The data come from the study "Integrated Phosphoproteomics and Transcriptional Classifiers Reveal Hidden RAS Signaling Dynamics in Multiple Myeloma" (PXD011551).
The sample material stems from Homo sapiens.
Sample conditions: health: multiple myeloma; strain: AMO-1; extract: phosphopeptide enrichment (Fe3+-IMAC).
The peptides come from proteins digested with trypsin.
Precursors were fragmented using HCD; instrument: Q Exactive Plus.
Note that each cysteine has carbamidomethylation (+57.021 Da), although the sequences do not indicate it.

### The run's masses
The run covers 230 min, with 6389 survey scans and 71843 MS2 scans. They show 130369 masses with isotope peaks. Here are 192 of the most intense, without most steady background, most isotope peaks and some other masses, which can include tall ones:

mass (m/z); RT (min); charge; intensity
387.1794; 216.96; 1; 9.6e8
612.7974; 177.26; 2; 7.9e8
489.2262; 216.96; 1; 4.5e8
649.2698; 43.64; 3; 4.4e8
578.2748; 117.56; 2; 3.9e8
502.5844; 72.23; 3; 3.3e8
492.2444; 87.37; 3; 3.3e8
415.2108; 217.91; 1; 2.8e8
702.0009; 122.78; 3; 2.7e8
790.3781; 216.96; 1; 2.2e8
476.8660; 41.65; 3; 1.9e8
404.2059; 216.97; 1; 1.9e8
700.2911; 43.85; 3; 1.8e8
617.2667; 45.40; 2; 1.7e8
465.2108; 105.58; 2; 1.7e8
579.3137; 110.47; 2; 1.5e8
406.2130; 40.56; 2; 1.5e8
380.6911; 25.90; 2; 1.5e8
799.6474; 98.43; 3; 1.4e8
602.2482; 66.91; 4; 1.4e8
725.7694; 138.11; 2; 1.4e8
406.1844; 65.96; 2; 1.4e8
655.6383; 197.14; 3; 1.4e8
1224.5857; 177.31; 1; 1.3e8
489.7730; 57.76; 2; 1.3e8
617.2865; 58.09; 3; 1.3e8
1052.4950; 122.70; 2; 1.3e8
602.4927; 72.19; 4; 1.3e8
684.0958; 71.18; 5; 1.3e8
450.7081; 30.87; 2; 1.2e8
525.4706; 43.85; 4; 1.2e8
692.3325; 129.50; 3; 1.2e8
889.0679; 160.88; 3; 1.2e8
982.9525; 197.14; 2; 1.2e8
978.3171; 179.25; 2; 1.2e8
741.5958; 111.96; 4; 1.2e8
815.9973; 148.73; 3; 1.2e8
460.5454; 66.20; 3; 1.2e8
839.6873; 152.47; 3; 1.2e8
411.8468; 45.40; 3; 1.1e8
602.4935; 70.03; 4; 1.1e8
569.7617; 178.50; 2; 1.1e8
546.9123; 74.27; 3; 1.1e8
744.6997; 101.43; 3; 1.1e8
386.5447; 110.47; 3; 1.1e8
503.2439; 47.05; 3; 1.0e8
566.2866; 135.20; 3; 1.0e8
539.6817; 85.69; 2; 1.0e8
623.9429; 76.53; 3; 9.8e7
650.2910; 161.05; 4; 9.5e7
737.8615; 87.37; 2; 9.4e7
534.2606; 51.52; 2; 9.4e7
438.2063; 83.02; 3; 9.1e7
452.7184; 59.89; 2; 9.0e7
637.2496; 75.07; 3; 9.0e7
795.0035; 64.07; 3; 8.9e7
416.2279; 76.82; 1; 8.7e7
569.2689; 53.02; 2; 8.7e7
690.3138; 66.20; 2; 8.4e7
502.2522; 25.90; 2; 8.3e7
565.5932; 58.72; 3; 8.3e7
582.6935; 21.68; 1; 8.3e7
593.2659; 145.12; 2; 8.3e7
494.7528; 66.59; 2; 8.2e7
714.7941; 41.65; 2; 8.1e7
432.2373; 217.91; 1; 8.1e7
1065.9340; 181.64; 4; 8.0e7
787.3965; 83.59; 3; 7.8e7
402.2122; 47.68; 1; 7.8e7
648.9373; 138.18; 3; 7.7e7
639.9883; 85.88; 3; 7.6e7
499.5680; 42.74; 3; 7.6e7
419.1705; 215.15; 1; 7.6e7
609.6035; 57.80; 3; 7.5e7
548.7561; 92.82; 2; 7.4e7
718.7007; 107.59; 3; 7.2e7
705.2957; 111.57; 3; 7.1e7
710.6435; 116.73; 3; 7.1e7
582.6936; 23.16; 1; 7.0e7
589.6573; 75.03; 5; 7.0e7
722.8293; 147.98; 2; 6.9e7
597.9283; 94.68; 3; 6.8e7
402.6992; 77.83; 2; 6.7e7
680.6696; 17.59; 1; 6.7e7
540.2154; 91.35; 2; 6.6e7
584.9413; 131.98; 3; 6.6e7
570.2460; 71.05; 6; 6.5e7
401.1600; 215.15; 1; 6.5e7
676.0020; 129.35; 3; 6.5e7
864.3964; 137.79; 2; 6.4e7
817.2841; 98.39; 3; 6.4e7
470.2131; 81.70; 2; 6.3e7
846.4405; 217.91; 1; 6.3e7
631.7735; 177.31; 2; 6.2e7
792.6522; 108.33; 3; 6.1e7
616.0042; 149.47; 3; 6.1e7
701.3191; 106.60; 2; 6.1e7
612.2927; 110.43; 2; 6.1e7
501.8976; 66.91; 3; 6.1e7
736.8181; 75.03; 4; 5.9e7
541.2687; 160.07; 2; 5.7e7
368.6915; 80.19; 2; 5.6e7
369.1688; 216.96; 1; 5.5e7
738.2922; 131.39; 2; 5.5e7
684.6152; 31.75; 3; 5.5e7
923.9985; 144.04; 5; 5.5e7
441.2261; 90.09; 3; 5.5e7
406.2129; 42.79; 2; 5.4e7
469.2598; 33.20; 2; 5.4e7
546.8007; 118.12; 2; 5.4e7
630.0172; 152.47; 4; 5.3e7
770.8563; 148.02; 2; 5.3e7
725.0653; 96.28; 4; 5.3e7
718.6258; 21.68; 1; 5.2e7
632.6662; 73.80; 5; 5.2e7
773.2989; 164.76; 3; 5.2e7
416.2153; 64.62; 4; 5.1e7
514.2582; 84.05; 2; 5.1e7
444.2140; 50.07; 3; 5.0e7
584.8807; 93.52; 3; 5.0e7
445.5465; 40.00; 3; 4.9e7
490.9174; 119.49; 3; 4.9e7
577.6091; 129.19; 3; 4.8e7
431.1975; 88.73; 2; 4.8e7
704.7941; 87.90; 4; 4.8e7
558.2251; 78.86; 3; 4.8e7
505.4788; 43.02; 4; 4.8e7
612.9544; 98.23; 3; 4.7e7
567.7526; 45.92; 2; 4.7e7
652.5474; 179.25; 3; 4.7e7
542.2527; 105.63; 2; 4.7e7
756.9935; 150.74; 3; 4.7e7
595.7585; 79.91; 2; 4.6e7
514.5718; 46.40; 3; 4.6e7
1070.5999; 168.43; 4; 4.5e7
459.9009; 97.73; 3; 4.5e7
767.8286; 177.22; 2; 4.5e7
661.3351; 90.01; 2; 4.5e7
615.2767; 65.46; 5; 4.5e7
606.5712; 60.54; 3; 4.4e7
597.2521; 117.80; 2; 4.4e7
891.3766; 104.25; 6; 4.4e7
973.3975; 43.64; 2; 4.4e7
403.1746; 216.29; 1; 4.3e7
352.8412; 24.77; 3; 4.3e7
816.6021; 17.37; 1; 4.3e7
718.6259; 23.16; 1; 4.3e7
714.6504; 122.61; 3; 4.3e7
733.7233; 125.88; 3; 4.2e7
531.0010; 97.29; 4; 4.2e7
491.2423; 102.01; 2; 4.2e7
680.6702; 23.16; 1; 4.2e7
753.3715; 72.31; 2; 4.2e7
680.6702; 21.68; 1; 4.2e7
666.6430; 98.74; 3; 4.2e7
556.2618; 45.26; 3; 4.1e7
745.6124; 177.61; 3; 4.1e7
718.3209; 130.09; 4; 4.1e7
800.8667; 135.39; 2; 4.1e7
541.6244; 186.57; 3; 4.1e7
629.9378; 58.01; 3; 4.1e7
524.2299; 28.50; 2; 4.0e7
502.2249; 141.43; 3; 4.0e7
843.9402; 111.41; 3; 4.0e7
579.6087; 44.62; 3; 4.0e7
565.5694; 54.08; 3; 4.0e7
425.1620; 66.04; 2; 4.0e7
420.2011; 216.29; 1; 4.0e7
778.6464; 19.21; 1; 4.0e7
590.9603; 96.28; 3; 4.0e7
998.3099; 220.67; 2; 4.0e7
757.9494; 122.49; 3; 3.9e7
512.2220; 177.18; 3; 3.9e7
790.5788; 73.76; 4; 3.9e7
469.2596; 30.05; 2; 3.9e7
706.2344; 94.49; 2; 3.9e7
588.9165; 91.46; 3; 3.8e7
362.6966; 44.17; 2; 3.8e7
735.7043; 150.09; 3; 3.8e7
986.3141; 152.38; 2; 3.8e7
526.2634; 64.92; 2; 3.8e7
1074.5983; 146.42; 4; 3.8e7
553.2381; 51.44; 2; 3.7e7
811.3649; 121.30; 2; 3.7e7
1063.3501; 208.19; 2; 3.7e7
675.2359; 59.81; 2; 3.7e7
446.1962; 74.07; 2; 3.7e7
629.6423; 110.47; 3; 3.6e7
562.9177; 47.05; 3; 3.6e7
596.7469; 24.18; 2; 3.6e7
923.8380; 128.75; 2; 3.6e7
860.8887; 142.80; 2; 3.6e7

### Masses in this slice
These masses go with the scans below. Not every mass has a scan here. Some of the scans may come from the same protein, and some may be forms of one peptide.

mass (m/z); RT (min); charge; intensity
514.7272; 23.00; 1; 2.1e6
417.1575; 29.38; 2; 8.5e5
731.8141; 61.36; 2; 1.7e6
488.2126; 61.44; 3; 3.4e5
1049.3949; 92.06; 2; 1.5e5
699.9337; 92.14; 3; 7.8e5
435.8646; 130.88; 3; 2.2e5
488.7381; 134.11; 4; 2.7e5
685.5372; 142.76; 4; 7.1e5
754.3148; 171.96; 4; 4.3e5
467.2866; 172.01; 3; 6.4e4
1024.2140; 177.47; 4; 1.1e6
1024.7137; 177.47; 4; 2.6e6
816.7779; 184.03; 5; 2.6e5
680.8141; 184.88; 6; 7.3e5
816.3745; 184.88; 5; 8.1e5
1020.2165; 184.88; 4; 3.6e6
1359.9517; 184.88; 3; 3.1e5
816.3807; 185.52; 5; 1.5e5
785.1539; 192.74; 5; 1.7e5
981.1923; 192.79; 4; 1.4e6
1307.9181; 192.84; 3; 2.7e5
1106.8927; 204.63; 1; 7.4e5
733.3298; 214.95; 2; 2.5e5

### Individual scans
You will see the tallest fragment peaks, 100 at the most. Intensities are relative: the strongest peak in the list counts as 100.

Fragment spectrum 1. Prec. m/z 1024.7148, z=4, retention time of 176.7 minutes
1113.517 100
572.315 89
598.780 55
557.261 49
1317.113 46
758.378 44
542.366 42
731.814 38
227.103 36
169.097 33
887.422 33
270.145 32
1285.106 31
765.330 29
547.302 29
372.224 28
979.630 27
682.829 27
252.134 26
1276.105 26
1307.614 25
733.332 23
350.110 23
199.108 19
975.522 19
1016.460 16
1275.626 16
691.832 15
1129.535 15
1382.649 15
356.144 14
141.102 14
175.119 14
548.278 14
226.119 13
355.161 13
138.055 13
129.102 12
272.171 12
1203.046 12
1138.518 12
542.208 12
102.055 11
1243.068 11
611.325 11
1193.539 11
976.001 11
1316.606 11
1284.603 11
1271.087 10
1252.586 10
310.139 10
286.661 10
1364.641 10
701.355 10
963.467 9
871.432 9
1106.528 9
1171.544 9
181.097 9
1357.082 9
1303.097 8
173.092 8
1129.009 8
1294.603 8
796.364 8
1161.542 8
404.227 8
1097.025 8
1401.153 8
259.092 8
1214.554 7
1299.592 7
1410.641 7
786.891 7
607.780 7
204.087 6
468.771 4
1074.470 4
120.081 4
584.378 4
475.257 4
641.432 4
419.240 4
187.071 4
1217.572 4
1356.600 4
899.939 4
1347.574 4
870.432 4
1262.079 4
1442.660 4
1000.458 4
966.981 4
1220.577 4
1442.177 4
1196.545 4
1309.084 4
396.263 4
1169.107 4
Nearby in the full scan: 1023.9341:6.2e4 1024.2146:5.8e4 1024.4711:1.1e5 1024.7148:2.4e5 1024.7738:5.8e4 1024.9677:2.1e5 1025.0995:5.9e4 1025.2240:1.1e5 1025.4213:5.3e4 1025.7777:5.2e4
Explained peaks:
175.119 → y1
404.227 → y3
475.257 → y4
572.315 → y5
286.661 → y5++
701.355 → y6
758.378 → y7
887.422 → y8
1016.460 → y9
1113.517 → y10
557.261 → y10++
1214.554 → y11
607.780 → y11++
1382.649 → y13
691.832 → y13++
419.240 → b3
547.302 → b4
870.432 → b7
963.467 → b16++
1356.600 → b22++
1196.545 → y11-H2O
598.780 → y11-H2O++
1364.641 → y13-H2O
682.829 → y13-H2O++
1000.458 → b8-NH3
1129.009 → b19-H3PO4++
1193.539 → b20-H3PO4++
1243.068 → b21-H3PO4++
1307.614 → b22-H3PO4++
1347.574 → b22-H2O++
1442.177 → b25-H3PO4++
141.102 → internal PA-CO
169.097 → internal PA
173.092 → internal AT
181.097 → internal TP-H2O
187.071 → internal EG
199.108 → internal TP
226.119 → internal QP
227.103 → internal PE
252.134 → internal PAT-H2O
259.092 → internal EE
270.145 → internal PAT
355.161 → internal PEQ
356.144 → internal PEE
542.208 → internal PEEGE
102.055 → imm. E
120.081 → imm. F
871.432 → b7 isotope
Peptide call: RYVQPPEM[Oxidation]IGPMRPEQFS[Phospho]DEVEPATPEEGEPATQR picked at isotope +2 (confidence 0.65) / RYVQPPEMIGPM[Oxidation]RPEQFS[Phospho]DEVEPATPEEGEPATQR picked at isotope +2 (confidence 0.15) / RYVQ[Deamidated]PPEM[Oxidation]IGPMRPEQFS[Phospho]DEVEPATPEEGEPATQR picked at isotope +1 (confidence 0.10)

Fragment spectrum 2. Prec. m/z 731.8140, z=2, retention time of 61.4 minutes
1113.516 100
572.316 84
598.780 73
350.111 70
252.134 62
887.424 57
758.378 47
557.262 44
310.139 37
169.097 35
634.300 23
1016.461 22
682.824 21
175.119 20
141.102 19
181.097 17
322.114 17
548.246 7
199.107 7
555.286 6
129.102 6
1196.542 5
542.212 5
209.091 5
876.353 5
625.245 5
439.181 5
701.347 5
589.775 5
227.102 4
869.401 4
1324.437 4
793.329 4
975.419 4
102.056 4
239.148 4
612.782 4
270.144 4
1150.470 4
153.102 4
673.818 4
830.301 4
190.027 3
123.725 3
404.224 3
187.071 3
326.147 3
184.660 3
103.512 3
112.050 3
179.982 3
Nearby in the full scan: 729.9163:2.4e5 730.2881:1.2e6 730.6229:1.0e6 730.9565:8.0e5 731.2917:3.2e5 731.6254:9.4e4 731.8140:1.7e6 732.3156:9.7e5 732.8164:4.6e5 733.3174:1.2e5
Explained peaks:
175.119 → y1
404.224 → y3
572.316 → y5
758.378 → y7
887.424 → y8
1016.461 → y9
1113.516 → y10
557.262 → y10++
169.097 → b2
350.111 → b3
555.286 → y5-NH3
1196.542 → y11-H3PO4
598.780 → y11-H3PO4++
634.300 → y12-H3PO4++
252.134 → b3-H3PO4
793.329 → b8-H3PO4
141.102 → a2
322.114 → a3
682.824 → p-H3PO4++
187.071 → internal EG
199.107 → internal PE-CO
209.091 → internal PE-H2O
227.102 → internal PE
270.144 → internal PAT
542.212 → internal PEEGE
102.056 → imm. E
Peptide call: PAT[Phospho]PEEGEPATQR (confidence 0.99)

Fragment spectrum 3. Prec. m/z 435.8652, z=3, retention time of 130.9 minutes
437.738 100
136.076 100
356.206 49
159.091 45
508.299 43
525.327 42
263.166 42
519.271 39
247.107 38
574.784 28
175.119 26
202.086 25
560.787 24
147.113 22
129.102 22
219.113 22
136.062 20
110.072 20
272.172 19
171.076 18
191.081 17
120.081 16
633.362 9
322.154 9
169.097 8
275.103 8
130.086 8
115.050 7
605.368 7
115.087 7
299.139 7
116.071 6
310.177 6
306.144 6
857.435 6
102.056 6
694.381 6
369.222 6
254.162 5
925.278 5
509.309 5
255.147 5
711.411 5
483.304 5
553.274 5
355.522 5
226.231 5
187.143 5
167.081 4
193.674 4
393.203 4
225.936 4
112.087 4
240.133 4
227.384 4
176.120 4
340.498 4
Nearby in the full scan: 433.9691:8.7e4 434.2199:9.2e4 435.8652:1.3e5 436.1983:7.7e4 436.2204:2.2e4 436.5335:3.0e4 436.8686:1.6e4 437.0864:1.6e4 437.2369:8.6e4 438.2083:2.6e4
Explained peaks:
175.119 → y1
272.172 → y2
525.327 → y4
263.166 → y4++
711.411 → y5
356.206 → y5++
437.738 → y6++
519.271 → y7++
254.162 → y2-H2O
255.147 → y2-NH3
508.299 → y4-NH3
694.381 → y5-NH3
857.435 → y6-NH3
560.787 → y8-H3PO4++
171.076 → b2-H3PO4
112.087 → imm. R-NH3
136.076 → imm. Y
159.091 → imm. W
Peptide call: ST[Phospho]YYWPRPR (confidence 0.90) / S[Phospho]TYYWPRPR (confidence 0.10)
Positional isomers that this scan does not fully resolve.

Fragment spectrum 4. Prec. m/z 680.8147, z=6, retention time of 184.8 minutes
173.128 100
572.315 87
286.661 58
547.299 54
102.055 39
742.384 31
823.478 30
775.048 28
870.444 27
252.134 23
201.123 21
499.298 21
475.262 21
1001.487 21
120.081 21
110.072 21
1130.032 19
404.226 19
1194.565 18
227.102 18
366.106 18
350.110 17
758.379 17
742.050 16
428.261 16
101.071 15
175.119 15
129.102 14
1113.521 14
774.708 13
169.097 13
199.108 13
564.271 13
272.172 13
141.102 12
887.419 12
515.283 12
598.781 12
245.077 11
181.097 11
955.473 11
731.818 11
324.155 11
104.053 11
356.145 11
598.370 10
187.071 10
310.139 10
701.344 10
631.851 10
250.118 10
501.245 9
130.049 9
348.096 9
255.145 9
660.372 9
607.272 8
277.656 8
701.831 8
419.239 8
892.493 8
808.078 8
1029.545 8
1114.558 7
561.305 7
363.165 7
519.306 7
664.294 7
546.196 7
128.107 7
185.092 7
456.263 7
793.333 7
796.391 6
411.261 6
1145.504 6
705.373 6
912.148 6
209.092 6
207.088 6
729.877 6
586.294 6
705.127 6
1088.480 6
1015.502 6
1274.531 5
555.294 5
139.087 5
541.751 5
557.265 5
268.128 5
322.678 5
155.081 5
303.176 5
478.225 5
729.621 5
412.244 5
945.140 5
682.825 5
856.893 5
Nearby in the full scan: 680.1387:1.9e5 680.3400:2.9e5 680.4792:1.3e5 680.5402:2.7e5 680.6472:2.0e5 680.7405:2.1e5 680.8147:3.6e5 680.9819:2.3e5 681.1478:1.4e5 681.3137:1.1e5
Explained peaks:
175.119 → y1
303.176 → y2
404.226 → y3
475.262 → y4
572.315 → y5
286.661 → y5++
758.379 → y7
887.419 → y8
1113.521 → y10
557.265 → y10++
731.818 → y13++
1145.504 → y30+++
419.239 → b3
547.299 → b4
322.678 → b5++
870.444 → b7
1001.487 → b8
501.245 → b8++
1114.558 → b9
586.294 → b10++
955.473 → b16++
1130.032 → b19++
1194.565 → b20++
555.294 → y5-NH3
277.656 → y5-H2O++
598.781 → y11-H3PO4++
682.825 → y13-H3PO4++
519.306 → a4
324.155 → internal PPE
350.110 → internal PAT[Phospho]
356.145 → internal PEE
363.165 → internal QFS
101.071 → imm. Q
102.055 → imm. E
104.053 → imm. M
120.081 → imm. F
Peptide call: RYVQPPEMIGPMRPEQFSDEVEPAT[Phospho]PEEGEPATQR picked at isotope +2 (confidence 0.99)

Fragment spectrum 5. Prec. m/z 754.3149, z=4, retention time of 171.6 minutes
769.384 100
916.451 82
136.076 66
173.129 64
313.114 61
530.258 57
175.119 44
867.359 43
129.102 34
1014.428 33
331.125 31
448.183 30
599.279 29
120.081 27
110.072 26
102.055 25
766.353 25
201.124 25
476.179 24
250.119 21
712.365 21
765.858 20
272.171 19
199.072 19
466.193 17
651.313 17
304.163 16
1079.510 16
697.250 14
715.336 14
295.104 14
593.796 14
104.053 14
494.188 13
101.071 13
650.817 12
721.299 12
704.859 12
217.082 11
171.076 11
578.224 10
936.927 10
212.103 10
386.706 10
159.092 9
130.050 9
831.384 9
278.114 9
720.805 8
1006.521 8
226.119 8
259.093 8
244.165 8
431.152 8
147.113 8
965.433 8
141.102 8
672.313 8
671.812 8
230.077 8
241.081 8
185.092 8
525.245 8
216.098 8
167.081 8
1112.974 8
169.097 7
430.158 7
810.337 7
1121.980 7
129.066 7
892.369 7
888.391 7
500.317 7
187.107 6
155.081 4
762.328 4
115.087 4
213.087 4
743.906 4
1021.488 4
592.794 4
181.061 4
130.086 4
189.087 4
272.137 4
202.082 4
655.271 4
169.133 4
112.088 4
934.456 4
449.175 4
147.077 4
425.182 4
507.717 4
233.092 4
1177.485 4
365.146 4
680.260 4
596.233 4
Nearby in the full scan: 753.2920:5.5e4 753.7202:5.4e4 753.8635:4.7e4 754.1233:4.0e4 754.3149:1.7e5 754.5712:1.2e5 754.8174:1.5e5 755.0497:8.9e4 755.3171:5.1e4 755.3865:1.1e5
Explained peaks:
175.119 → y1
386.706 → y6++
593.796 → y10++
650.817 → y11++
715.336 → y12++
765.858 → y13++
831.384 → y14++
888.391 → y15++
936.927 → y16++
965.433 → y17++
201.124 → b2
1014.428 → y18-NH3++
1121.980 → y20-H3PO4++
173.129 → a2
101.071 → imm. Q
102.055 → imm. E
104.053 → imm. M
112.088 → imm. R-NH3
651.313 → y11++ isotope
766.353 → y13++ isotope
Peptide call: TVMDGGLES[Phospho]DGPNMTENGLEDESRPQR (confidence 0.90)

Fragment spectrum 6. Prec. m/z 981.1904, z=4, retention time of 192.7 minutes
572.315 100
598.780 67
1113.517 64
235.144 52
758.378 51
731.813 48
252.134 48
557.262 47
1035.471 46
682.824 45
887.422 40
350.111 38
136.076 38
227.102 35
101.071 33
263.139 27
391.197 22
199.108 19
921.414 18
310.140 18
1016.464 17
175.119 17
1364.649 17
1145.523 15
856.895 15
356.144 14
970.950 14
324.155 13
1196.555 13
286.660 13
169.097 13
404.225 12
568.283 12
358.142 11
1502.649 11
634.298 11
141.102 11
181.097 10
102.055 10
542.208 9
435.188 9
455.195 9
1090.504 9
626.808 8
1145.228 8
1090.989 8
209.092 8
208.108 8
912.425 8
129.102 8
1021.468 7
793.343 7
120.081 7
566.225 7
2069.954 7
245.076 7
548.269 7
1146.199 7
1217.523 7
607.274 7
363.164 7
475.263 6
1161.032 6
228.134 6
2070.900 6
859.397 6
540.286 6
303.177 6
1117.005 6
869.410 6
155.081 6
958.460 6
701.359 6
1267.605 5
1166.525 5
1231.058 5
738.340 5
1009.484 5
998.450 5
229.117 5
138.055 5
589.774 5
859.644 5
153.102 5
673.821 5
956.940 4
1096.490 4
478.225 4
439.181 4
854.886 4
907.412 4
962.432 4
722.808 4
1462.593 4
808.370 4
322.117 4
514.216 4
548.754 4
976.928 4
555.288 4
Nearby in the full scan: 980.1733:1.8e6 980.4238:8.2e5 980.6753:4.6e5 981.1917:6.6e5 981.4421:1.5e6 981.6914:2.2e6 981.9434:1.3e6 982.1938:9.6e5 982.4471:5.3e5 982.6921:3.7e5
Relative to scan 2, this peptide measures about 2459.12 Da heavier. Shared peaks include scan 2's y1, y3, y5, y7, y8, y9, y10 and y10++.
Explained peaks:
175.119 → y1
303.177 → y2
404.225 → y3
475.263 → y4
572.315 → y5
286.660 → y5++
701.359 → y6
758.378 → y7
887.422 → y8
1016.464 → y9
1113.517 → y10
557.262 → y10++
731.813 → y13++
263.139 → b2
391.197 → b3
555.288 → y5-NH3
869.410 → y8-H2O
1096.490 → y10-NH3
548.754 → y10-NH3++
1196.555 → y11-H3PO4
598.780 → y11-H3PO4++
634.298 → y12-H3PO4++
1364.649 → y13-H3PO4
682.824 → y13-H3PO4++
722.808 → y13-H2O++
962.432 → y18-H3PO4++
235.144 → a2
976.928 → p-NH3++++
141.102 → internal PA-CO
155.081 → internal GP
169.097 → internal PA
199.108 → internal PE-CO
209.092 → internal PE-H2O
227.102 → internal PE
228.134 → internal VQ
229.117 → internal EV
245.076 → internal DE
324.155 → internal PPE
350.111 → internal PAT[Phospho]
356.144 → internal PEE
358.142 → internal PEM
363.164 → internal QFS
455.195 → internal PPEM
542.208 → internal PEEGE
568.283 → internal PPEMI
101.071 → imm. Q
102.055 → imm. E
120.081 → imm. F
136.076 → imm. Y
Peptide call: YVQPPEMIGPMRPEQFSDEVEPAT[Phospho]PEEGEPATQR (confidence 0.99)

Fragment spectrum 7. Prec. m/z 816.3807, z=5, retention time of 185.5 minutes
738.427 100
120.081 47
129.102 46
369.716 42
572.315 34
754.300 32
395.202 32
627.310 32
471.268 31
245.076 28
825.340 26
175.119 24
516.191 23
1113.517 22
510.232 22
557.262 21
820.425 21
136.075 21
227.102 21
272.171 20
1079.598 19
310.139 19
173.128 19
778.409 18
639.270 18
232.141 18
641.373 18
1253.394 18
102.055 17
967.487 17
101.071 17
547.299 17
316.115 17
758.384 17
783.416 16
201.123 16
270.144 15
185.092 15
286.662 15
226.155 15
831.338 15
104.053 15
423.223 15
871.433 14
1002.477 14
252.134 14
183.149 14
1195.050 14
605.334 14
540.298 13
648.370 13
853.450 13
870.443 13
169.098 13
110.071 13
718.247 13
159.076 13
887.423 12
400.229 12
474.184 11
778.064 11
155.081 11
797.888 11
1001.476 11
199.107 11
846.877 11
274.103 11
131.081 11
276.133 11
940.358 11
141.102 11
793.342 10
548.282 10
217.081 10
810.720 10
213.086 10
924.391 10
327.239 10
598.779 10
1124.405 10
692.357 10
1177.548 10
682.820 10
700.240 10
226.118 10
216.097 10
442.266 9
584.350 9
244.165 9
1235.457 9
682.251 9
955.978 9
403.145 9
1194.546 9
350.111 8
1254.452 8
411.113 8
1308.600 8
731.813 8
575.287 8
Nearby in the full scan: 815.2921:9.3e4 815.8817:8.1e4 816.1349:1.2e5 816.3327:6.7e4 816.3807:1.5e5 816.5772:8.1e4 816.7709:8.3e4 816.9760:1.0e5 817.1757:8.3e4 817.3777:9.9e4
Against scan 6, the neutral mass is about 156.13 Da heavier. Shared peaks include scan 6's y1, y5, y5++, y7, y8, y10, y10++ and y13++.
Explained peaks:
175.119 → y1
572.315 → y5
286.662 → y5++
758.384 → y7
887.423 → y8
1113.517 → y10
557.262 → y10++
731.813 → y13++
547.299 → b4
870.443 → b7
1194.546 → b20++
598.779 → y11-H3PO4++
682.820 → y13-H3PO4++
252.134 → internal PAT-H2O
270.144 → internal PAT
316.115 → internal EEG
350.111 → internal PAT[Phospho]
101.071 → imm. Q
102.055 → imm. E
104.053 → imm. M
120.081 → imm. F
136.075 → imm. Y
1195.050 → b20++ isotope
Peptide call: RYVQPPEMIGPMRPEQFSDEVEPAT[Phospho]PEEGEPATQR (confidence 0.90)

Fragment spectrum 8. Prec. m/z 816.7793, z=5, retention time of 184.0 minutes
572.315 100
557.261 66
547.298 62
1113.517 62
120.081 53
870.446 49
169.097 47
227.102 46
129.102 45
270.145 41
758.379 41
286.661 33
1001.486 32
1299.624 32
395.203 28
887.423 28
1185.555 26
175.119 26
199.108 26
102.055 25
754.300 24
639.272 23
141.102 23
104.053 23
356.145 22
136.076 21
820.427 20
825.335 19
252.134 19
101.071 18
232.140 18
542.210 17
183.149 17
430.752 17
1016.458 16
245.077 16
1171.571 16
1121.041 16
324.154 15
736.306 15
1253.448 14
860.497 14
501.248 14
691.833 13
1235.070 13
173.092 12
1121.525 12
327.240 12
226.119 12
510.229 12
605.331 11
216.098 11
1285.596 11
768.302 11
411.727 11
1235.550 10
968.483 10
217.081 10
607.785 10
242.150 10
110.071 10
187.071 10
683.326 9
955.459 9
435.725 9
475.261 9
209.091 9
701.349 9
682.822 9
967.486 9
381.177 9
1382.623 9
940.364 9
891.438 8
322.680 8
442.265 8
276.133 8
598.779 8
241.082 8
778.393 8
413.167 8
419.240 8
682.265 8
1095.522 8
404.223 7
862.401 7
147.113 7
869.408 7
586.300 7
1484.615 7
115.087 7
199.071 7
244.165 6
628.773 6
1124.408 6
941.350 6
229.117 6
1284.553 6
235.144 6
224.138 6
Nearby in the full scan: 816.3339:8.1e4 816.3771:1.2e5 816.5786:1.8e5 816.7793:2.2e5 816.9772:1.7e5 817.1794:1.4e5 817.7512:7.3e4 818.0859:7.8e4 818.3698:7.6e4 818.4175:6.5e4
Explained peaks:
175.119 → y1
404.223 → y3
475.261 → y4
572.315 → y5
286.661 → y5++
701.349 → y6
758.379 → y7
887.423 → y8
1016.458 → y9
1113.517 → y10
557.261 → y10++
607.785 → y11++
1285.596 → y12
691.833 → y13++
419.240 → b3
547.298 → b4
322.680 → b5++
870.446 → b7
435.725 → b7++
1001.486 → b8
501.248 → b8++
586.300 → b10++
778.393 → b13++
891.438 → b15++
955.459 → b16++
869.408 → y8-H2O
598.779 → y11-H2O++
682.822 → y13-H2O++
683.326 → y13-NH3++
1121.041 → b19-H3PO4++
1185.555 → b20-H3PO4++
1235.070 → b21-H3PO4++
1299.624 → b22-H3PO4++
141.102 → internal PA-CO
169.097 → internal PA
173.092 → internal AT
187.071 → internal EG
199.108 → internal TP
209.091 → internal PE-H2O
217.081 → internal DE-CO
226.119 → internal QP
227.102 → internal PE
229.117 → internal EV
245.077 → internal DE
252.134 → internal PAT-H2O
270.145 → internal PAT
276.133 → internal QF
324.154 → internal PPE
356.145 → internal PEE
413.167 → internal PEEG
542.210 → internal PEEGE
101.071 → imm. Q
102.055 → imm. E
104.053 → imm. M
120.081 → imm. F
136.076 → imm. Y
Peptide call: RYVQPPEMIGPMRPEQFS[Phospho]DEVEPATPEEGEPATQR picked at isotope +2 (confidence 0.99)

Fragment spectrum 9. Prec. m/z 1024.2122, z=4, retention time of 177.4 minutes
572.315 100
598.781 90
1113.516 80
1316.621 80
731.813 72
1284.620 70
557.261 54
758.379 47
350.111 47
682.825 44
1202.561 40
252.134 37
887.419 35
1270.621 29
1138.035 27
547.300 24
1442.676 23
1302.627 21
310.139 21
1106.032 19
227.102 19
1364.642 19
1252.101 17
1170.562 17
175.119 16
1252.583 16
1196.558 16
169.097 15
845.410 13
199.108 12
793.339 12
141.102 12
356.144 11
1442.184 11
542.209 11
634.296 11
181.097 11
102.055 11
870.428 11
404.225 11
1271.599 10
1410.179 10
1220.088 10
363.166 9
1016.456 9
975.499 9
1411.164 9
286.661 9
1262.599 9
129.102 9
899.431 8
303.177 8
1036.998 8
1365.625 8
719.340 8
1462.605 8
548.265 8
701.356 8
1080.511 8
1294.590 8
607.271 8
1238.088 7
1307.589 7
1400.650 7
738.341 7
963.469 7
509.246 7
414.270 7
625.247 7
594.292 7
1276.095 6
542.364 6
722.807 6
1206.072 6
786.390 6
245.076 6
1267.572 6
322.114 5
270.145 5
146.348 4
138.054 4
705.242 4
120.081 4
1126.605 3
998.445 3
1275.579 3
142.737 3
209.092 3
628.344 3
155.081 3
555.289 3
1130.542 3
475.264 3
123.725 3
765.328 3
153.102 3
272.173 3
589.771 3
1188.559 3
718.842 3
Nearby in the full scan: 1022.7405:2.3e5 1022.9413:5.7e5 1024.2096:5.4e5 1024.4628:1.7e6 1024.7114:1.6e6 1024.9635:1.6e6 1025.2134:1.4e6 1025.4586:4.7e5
Relative to scan 7, this peptide measures about 15.95 Da heavier. Recurring here: that scan's y1, y5, y5++, y7, y8, y10, y10++ and y13++.
Explained peaks:
175.119 → y1
303.177 → y2
404.225 → y3
475.264 → y4
572.315 → y5
286.661 → y5++
701.356 → y6
758.379 → y7
887.419 → y8
1016.456 → y9
1113.516 → y10
557.261 → y10++
1462.605 → y13
731.813 → y13++
547.300 → b4
509.246 → b8++
594.292 → b10++
1284.620 → b11
786.390 → b13++
899.431 → b15++
963.469 → b16++
1036.998 → b17++
1080.511 → b18++
1138.035 → b19++
1202.561 → b20++
1252.101 → b21++
1316.621 → b22++
1400.650 → b24++
555.289 → y5-NH3
998.445 → y9-H2O
548.265 → y10-H2O++
1196.558 → y11-H3PO4
598.781 → y11-H3PO4++
1267.572 → y12-H3PO4
634.296 → y12-H3PO4++
1364.642 → y13-H3PO4
682.825 → y13-H3PO4++
722.807 → y13-H2O++
1170.562 → b10-NH3
1307.589 → b22-H2O++
1442.184 → b25-H3PO4++
141.102 → internal PA-CO
155.081 → internal GP
169.097 → internal PA
199.108 → internal PE-CO
209.092 → internal PE-H2O
227.102 → internal PE
245.076 → internal DE
252.134 → internal PAT-H2O
270.145 → internal PAT
350.111 → internal PAT[Phospho]
356.144 → internal PEE
363.166 → internal QFS
542.209 → internal PEEGE
102.055 → imm. E
120.081 → imm. F
1442.676 → b25-H3PO4++ isotope
Peptide call: RYVQPPEM[Oxidation]IGPMRPEQFSDEVEPAT[Phospho]PEEGEPATQR (confidence 0.98)

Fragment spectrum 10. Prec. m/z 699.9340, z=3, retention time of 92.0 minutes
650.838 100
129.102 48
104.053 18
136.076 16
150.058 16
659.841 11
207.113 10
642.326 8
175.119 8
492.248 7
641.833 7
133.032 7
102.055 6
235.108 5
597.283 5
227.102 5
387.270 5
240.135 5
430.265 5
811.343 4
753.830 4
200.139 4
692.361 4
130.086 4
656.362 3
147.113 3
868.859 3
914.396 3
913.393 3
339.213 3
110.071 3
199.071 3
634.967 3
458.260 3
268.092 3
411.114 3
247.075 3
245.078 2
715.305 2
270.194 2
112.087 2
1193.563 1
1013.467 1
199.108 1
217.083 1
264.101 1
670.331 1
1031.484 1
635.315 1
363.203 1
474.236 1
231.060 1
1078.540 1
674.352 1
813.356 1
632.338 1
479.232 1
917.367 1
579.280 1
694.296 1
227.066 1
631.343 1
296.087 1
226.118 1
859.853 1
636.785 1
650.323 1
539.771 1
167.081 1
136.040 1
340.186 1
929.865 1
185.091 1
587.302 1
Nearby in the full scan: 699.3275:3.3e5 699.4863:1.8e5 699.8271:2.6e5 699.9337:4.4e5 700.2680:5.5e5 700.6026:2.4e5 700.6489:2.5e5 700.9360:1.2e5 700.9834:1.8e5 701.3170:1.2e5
Explained peaks:
150.058 → y1
264.101 → y2
235.108 → b2
363.203 → b3
492.248 → b4
579.280 → b5
692.361 → b6
1078.540 → b9
539.771 → b9++
1193.563 → b10
597.283 → b10++
247.075 → y2-NH3
474.236 → b4-H2O
674.352 → b6-H2O
753.830 → b13-H3PO4++
811.343 → b14-H3PO4++
868.859 → b15-H3PO4++
207.113 → a2
458.260 → internal KESL
102.055 → imm. E
104.053 → imm. M
136.076 → imm. Y
Peptide call: YAKESLKEEDES[Phospho]DDDNM (confidence 0.99)

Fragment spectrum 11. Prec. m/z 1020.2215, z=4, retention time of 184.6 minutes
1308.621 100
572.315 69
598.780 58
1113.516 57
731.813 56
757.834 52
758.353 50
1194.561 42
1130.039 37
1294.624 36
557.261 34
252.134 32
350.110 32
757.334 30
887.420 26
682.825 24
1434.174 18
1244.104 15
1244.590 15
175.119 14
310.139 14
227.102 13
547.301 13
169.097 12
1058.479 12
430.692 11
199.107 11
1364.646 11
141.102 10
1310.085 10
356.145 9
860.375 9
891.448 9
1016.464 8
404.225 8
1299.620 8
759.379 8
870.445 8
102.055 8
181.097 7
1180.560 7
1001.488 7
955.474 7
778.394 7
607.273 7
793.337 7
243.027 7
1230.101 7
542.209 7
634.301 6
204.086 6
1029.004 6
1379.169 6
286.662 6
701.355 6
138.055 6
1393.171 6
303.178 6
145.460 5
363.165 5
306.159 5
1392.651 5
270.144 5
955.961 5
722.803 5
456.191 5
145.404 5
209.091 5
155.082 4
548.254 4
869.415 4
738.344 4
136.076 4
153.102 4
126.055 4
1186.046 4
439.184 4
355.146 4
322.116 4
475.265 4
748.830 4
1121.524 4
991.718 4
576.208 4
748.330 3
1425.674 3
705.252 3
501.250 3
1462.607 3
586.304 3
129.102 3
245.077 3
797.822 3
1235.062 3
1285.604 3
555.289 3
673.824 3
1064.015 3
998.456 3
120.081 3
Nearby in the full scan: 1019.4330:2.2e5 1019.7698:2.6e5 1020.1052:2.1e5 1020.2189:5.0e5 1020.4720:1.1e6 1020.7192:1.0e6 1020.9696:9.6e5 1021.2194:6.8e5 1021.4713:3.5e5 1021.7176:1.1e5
Same neutral mass as scan 7, in a different charge state. Recurring here: that scan's b20++, y1, y5, y5++, y8, y10, y10++ and y13++.
Explained peaks:
175.119 → y1
303.178 → y2
404.225 → y3
475.265 → y4
572.315 → y5
286.662 → y5++
701.355 → y6
887.420 → y8
1016.464 → y9
1113.516 → y10
557.261 → y10++
1462.607 → y13
731.813 → y13++
547.301 → b4
870.445 → b7
1001.488 → b8
501.250 → b8++
586.304 → b10++
778.394 → b13++
891.448 → b15++
955.474 → b16++
1029.004 → b17++
1130.039 → b19++
1194.561 → b20++
1244.104 → b21++
1308.621 → b22++
1392.651 → b24++
555.289 → y5-NH3
869.415 → y8-H2O
998.456 → y9-H2O
548.254 → y10-H2O++
598.780 → y11-H3PO4++
634.301 → y12-H3PO4++
1364.646 → y13-H3PO4
682.825 → y13-H3PO4++
722.803 → y13-H2O++
1064.015 → b18-NH3++
1121.524 → b19-NH3++
1186.046 → b20-NH3++
1299.620 → b22-H2O++
1434.174 → b25-H3PO4++
141.102 → internal PA-CO
155.082 → internal GP
169.097 → internal PA
199.107 → internal PE-CO
209.091 → internal PE-H2O
227.102 → internal PE
245.077 → internal DE
252.134 → internal PAT-H2O
270.144 → internal PAT
350.110 → internal PAT[Phospho]
356.145 → internal PEE
363.165 → internal QFS
542.209 → internal PEEGE
576.208 → internal PAT[Phospho]PE
705.252 → internal PAT[Phospho]PEE
102.055 → imm. E
120.081 → imm. F
136.076 → imm. Y
Peptide call: RYVQPPEMIGPMRPEQFSDEVEPAT[Phospho]PEEGEPATQR (confidence 0.90)

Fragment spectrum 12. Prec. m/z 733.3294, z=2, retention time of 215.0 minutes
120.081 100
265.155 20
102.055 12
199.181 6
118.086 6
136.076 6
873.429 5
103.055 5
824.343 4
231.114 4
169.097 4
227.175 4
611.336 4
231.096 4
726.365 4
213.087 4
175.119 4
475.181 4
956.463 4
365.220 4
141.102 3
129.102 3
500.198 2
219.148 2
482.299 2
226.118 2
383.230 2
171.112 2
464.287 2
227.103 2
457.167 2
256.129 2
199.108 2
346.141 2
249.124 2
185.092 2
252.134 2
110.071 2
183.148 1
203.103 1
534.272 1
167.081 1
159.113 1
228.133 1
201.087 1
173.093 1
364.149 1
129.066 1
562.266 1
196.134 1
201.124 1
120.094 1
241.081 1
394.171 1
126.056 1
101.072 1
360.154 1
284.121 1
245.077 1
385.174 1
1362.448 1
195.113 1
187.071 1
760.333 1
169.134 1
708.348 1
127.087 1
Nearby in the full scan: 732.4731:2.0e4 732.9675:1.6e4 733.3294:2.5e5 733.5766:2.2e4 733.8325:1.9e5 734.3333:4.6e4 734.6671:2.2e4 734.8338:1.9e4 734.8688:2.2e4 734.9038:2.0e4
Explained peaks:
118.086 → y1
265.155 → y2
227.175 → b2
394.171 → b3
824.343 → b7
383.230 → b4-H3PO4
482.299 → b5-H3PO4
562.266 → b5-H2O
611.336 → b6-H3PO4
726.365 → b7-H3PO4
873.429 → b8-H3PO4
199.181 → a2
203.103 → internal TE-CO
213.087 → internal TE-H2O
231.096 → internal TE
231.114 → internal FT-H2O
245.077 → internal ED
249.124 → internal FT
346.141 → internal DFT-H2O
364.149 → internal DFT
102.055 → imm. E
120.081 → imm. F
Peptide call: LIS[Phospho]SVEDFTEFV (confidence 0.80) / LISS[Phospho]VEDFTEFV (confidence 0.15)
Positional isomers that this scan does not fully resolve.

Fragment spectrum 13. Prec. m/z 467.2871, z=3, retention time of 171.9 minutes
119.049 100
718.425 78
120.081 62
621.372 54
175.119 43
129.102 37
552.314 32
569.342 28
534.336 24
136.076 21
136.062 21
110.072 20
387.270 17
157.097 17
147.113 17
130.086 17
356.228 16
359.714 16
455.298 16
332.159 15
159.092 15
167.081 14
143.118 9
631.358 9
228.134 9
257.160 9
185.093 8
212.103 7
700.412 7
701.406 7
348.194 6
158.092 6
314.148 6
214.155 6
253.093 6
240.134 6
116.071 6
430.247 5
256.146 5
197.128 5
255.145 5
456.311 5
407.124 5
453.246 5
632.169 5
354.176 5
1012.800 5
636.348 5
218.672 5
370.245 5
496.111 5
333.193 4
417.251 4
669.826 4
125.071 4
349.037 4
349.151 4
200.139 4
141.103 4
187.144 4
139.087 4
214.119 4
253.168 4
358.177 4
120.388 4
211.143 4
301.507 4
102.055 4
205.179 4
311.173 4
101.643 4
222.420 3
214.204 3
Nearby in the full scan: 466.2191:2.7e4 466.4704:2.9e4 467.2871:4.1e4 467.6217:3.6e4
Explained peaks:
175.119 → y1
387.270 → y3
534.336 → y4
621.372 → y5
718.425 → y6
359.714 → y6++
257.160 → b2
356.228 → b3
455.298 → b4
569.342 → b5
158.092 → y1-NH3
370.245 → y3-NH3
700.412 → y6-H2O
701.406 → y6-NH3
240.134 → b2-NH3
120.081 → b2-H2O++
552.314 → b5-NH3
157.097 → internal PS-CO
167.081 → internal PS-H2O
185.093 → internal PS
200.139 → internal QV-CO
211.143 → internal IP
214.119 → internal VN
228.134 → internal QV
314.148 → internal PSF-H2O
332.159 → internal PSF
348.194 → internal SFI
Peptide call: KQVVNIPSFIVR (confidence 0.99)

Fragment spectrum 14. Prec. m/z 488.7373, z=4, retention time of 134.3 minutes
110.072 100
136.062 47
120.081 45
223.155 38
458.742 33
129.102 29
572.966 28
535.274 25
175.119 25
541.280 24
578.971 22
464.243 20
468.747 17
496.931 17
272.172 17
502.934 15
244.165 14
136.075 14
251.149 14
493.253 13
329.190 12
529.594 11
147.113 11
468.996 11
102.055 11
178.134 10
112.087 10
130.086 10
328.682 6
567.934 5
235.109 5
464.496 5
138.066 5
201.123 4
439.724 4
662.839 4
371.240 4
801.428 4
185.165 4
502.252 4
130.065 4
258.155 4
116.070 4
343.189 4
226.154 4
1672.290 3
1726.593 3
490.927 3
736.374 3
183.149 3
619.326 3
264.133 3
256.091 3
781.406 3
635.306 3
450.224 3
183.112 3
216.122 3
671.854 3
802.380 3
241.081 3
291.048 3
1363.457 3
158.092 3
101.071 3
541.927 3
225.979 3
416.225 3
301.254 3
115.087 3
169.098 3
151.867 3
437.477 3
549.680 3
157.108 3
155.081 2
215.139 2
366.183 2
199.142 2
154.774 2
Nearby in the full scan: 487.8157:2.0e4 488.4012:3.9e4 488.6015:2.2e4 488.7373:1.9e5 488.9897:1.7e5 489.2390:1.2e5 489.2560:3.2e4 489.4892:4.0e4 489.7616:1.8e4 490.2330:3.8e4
Explained peaks:
175.119 → y1
329.190 → y3
328.682 → y7++
458.742 → y9++
529.594 → y14+++
567.934 → y15+++
251.149 → b2
366.183 → b3
541.927 → b14+++
157.108 → y1-H2O
158.092 → y1-NH3
802.380 → y8-NH3
450.224 → y9-NH3++
493.253 → y10-H3PO4++
223.155 → a2
464.243 → p-H3PO4++++
155.081 → internal PG
183.112 → internal SL-H2O
201.123 → internal SL
235.109 → internal FS
110.072 → imm. H
112.087 → imm. R-NH3
120.081 → imm. F
136.075 → imm. Y
464.496 → p-H3PO4++++ isotope
Peptide call: HIDFSLRS[Phospho]PYGGGRPGR (confidence 0.70) / HIDFS[Phospho]LRSPYGGGRPGR (confidence 0.20)
Positional isomers that this scan does not fully resolve.

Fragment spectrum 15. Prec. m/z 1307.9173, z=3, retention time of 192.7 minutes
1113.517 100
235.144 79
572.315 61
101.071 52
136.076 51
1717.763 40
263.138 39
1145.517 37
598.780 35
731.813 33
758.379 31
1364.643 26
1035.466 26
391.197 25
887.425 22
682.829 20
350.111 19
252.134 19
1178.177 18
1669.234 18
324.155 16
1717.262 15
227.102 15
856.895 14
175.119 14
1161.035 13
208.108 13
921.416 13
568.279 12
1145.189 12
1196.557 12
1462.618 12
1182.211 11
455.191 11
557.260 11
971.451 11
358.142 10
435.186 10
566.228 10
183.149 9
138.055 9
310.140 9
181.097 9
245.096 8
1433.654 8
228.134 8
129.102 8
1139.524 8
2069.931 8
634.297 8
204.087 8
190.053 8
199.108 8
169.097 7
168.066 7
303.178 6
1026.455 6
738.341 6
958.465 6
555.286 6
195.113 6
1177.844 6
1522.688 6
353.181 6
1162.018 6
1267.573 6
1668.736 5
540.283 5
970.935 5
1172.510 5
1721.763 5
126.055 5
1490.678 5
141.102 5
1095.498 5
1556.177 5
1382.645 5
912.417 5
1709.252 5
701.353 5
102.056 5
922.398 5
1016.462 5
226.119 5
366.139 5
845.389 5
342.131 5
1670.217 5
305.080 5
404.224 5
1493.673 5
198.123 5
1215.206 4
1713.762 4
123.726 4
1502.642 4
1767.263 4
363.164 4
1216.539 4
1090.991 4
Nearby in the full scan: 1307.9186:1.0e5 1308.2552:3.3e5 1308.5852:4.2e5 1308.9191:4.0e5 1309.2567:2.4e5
Same neutral mass as scan 6, in a different charge state and at about the same time. Shared peaks include scan 6's y5, y6, y7, y8, y9, y10, y10++ and y13++.
Explained peaks:
175.119 → y1
303.178 → y2
404.224 → y3
572.315 → y5
701.353 → y6
758.379 → y7
887.425 → y8
1016.462 → y9
1113.517 → y10
557.260 → y10++
1462.618 → y13
731.813 → y13++
1669.234 → y29++
1717.763 → y30++
1177.844 → y31+++
263.138 → b2
391.197 → b3
845.389 → b7
958.465 → b8
555.286 → y5-NH3
1196.557 → y11-H3PO4
598.780 → y11-H3PO4++
634.297 → y12-H3PO4++
1364.643 → y13-H3PO4
682.829 → y13-H3PO4++
1493.673 → y14-H3PO4
1433.654 → y26-H3PO4++
568.279 → b5-NH3
1382.645 → b12-NH3
235.144 → a2
141.102 → internal PA-CO
169.097 → internal PA
195.113 → internal PP
198.123 → internal QP-CO
199.108 → internal PE-CO
226.119 → internal QP
227.102 → internal PE
228.134 → internal VQ
324.155 → internal PPE
350.111 → internal PAT[Phospho]
358.142 → internal PEM
363.164 → internal QFS
101.071 → imm. Q
102.056 → imm. E
136.076 → imm. Y
1178.177 → y31+++ isotope
Peptide call: YVQPPEMIGPMRPEQFSDEVEPAT[Phospho]PEEGEPATQR (confidence 0.99)

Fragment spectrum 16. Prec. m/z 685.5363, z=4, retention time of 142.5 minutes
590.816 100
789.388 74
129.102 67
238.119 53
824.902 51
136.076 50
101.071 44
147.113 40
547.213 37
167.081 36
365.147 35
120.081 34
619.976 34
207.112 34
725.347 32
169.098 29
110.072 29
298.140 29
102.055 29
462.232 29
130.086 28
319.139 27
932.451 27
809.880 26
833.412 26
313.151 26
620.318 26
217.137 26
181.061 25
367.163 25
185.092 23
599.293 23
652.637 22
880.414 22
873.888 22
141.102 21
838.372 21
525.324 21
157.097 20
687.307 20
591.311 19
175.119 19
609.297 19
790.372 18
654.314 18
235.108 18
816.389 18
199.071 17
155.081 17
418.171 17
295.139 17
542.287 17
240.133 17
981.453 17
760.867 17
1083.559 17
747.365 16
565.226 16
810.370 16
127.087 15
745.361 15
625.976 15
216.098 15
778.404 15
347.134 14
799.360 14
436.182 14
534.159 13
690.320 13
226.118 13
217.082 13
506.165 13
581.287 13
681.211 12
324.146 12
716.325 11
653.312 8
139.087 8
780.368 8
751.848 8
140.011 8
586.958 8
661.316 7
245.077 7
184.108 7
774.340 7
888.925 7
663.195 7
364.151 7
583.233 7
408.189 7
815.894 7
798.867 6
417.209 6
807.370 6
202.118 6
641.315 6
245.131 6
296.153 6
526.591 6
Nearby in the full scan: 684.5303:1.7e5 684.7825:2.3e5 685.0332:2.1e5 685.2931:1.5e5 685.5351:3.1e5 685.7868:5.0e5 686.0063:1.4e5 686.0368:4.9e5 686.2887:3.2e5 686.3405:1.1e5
Explained peaks:
147.113 → y1
462.232 → y3
599.293 → y4
833.412 → y6
417.209 → y6++
774.340 → y11++
838.372 → y13++
873.888 → y14++
981.453 → y16++
217.082 → b2
681.211 → b6
129.102 → y1-H2O
130.086 → y1-NH3
581.287 → y4-H2O
816.389 → y6-NH3
725.347 → y11-H3PO4++
760.867 → y12-H3PO4++
789.388 → y13-H3PO4++
824.902 → y14-H3PO4++
888.925 → y15-H3PO4++
932.451 → y16-H3PO4++
199.071 → b2-H2O
534.159 → b5-H2O
583.233 → b6-H3PO4
663.195 → b6-H2O
102.055 → a1
295.139 → internal PSQ-H2O
298.140 → internal PAE
313.151 → internal PSQ
101.071 → imm. Q
110.072 → imm. H
136.076 → imm. Y
Peptide call: ESS[Phospho]PAEPSQAGAYDRLS[Phospho]PHHWEK (confidence 0.95) / ES[Phospho]SPAEPSQAGAYDRLS[Phospho]PHHWEK (confidence 0.05)
Positional isomers that this scan does not fully resolve.

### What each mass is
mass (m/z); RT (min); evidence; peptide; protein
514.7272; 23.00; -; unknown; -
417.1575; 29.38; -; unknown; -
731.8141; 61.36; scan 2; PAT[Phospho]PEEGEPATQR; GAGE12G (or a close relative)
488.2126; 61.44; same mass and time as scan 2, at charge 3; PAT[Phospho]PEEGEPATQR; GAGE12G (or a close relative)
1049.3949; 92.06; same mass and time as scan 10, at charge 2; YAKESLKEEDES[Phospho]DDDNM; PSMA3
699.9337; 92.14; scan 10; YAKESLKEEDES[Phospho]DDDNM; PSMA3
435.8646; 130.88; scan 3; ST[Phospho]YYWPRPR (site uncertain); GAGE12G (or a close relative)
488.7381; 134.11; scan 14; HIDFSLRS[Phospho]PYGGGRPGR (site uncertain); RPS9
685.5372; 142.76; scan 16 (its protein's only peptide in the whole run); ESS[Phospho]PAEPSQAGAYDRLS[Phospho]PHHWEK (site uncertain); ZNF174 (rests on one peptide)
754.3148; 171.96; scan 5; TVMDGGLES[Phospho]DGPNMTENGLEDESRPQR; FXR2
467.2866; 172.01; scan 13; KQVVNIPSFIVR; RPS9
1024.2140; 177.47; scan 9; RYVQPPEM[Oxidation]IGPMRPEQFSDEVEPAT[Phospho]PEEGEPATQR; GAGE12G (or a close relative)
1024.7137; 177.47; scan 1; RYVQPPEM[Oxidation]IGPMRPEQFS[Phospho]DEVEPATPEEGEPATQR picked at isotope +2 (modification uncertain); GAGE12G (or a close relative)
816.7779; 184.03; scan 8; RYVQPPEMIGPMRPEQFS[Phospho]DEVEPATPEEGEPATQR picked at isotope +2; GAGE12G (or a close relative)
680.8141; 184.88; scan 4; RYVQPPEMIGPMRPEQFSDEVEPAT[Phospho]PEEGEPATQR picked at isotope +2; GAGE12G (or a close relative)
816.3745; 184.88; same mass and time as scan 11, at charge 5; RYVQPPEMIGPMRPEQFSDEVEPAT[Phospho]PEEGEPATQR; GAGE12G (or a close relative)
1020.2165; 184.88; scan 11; RYVQPPEMIGPMRPEQFSDEVEPAT[Phospho]PEEGEPATQR; GAGE12G (or a close relative)
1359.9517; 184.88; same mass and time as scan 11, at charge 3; RYVQPPEMIGPMRPEQFSDEVEPAT[Phospho]PEEGEPATQR; GAGE12G (or a close relative)
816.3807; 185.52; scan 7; RYVQPPEMIGPMRPEQFSDEVEPAT[Phospho]PEEGEPATQR; GAGE12G (or a close relative)
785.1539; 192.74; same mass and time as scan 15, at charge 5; YVQPPEMIGPMRPEQFSDEVEPAT[Phospho]PEEGEPATQR; GAGE12G (or a close relative)
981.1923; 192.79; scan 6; YVQPPEMIGPMRPEQFSDEVEPAT[Phospho]PEEGEPATQR; GAGE12G (or a close relative)
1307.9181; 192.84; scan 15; YVQPPEMIGPMRPEQFSDEVEPAT[Phospho]PEEGEPATQR; GAGE12G (or a close relative)
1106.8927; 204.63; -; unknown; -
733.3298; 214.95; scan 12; LIS[Phospho]SVEDFTEFV (site uncertain); TSC2

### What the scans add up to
- Scans 1, 2, 3, 4, 6, 7, 8, 9, 11 and 15: 4 peptides of G antigen 12G (GAGE12G, P0CL81). These scans cover residues 7-50 of its 117 residues. Each could also come from a close relative.
- Scans 13 and 14: 2 peptides of Small ribosomal subunit protein uS4 (RPS9, P46781). These scans cover residues 139-150 and 156-172 of its 194 residues.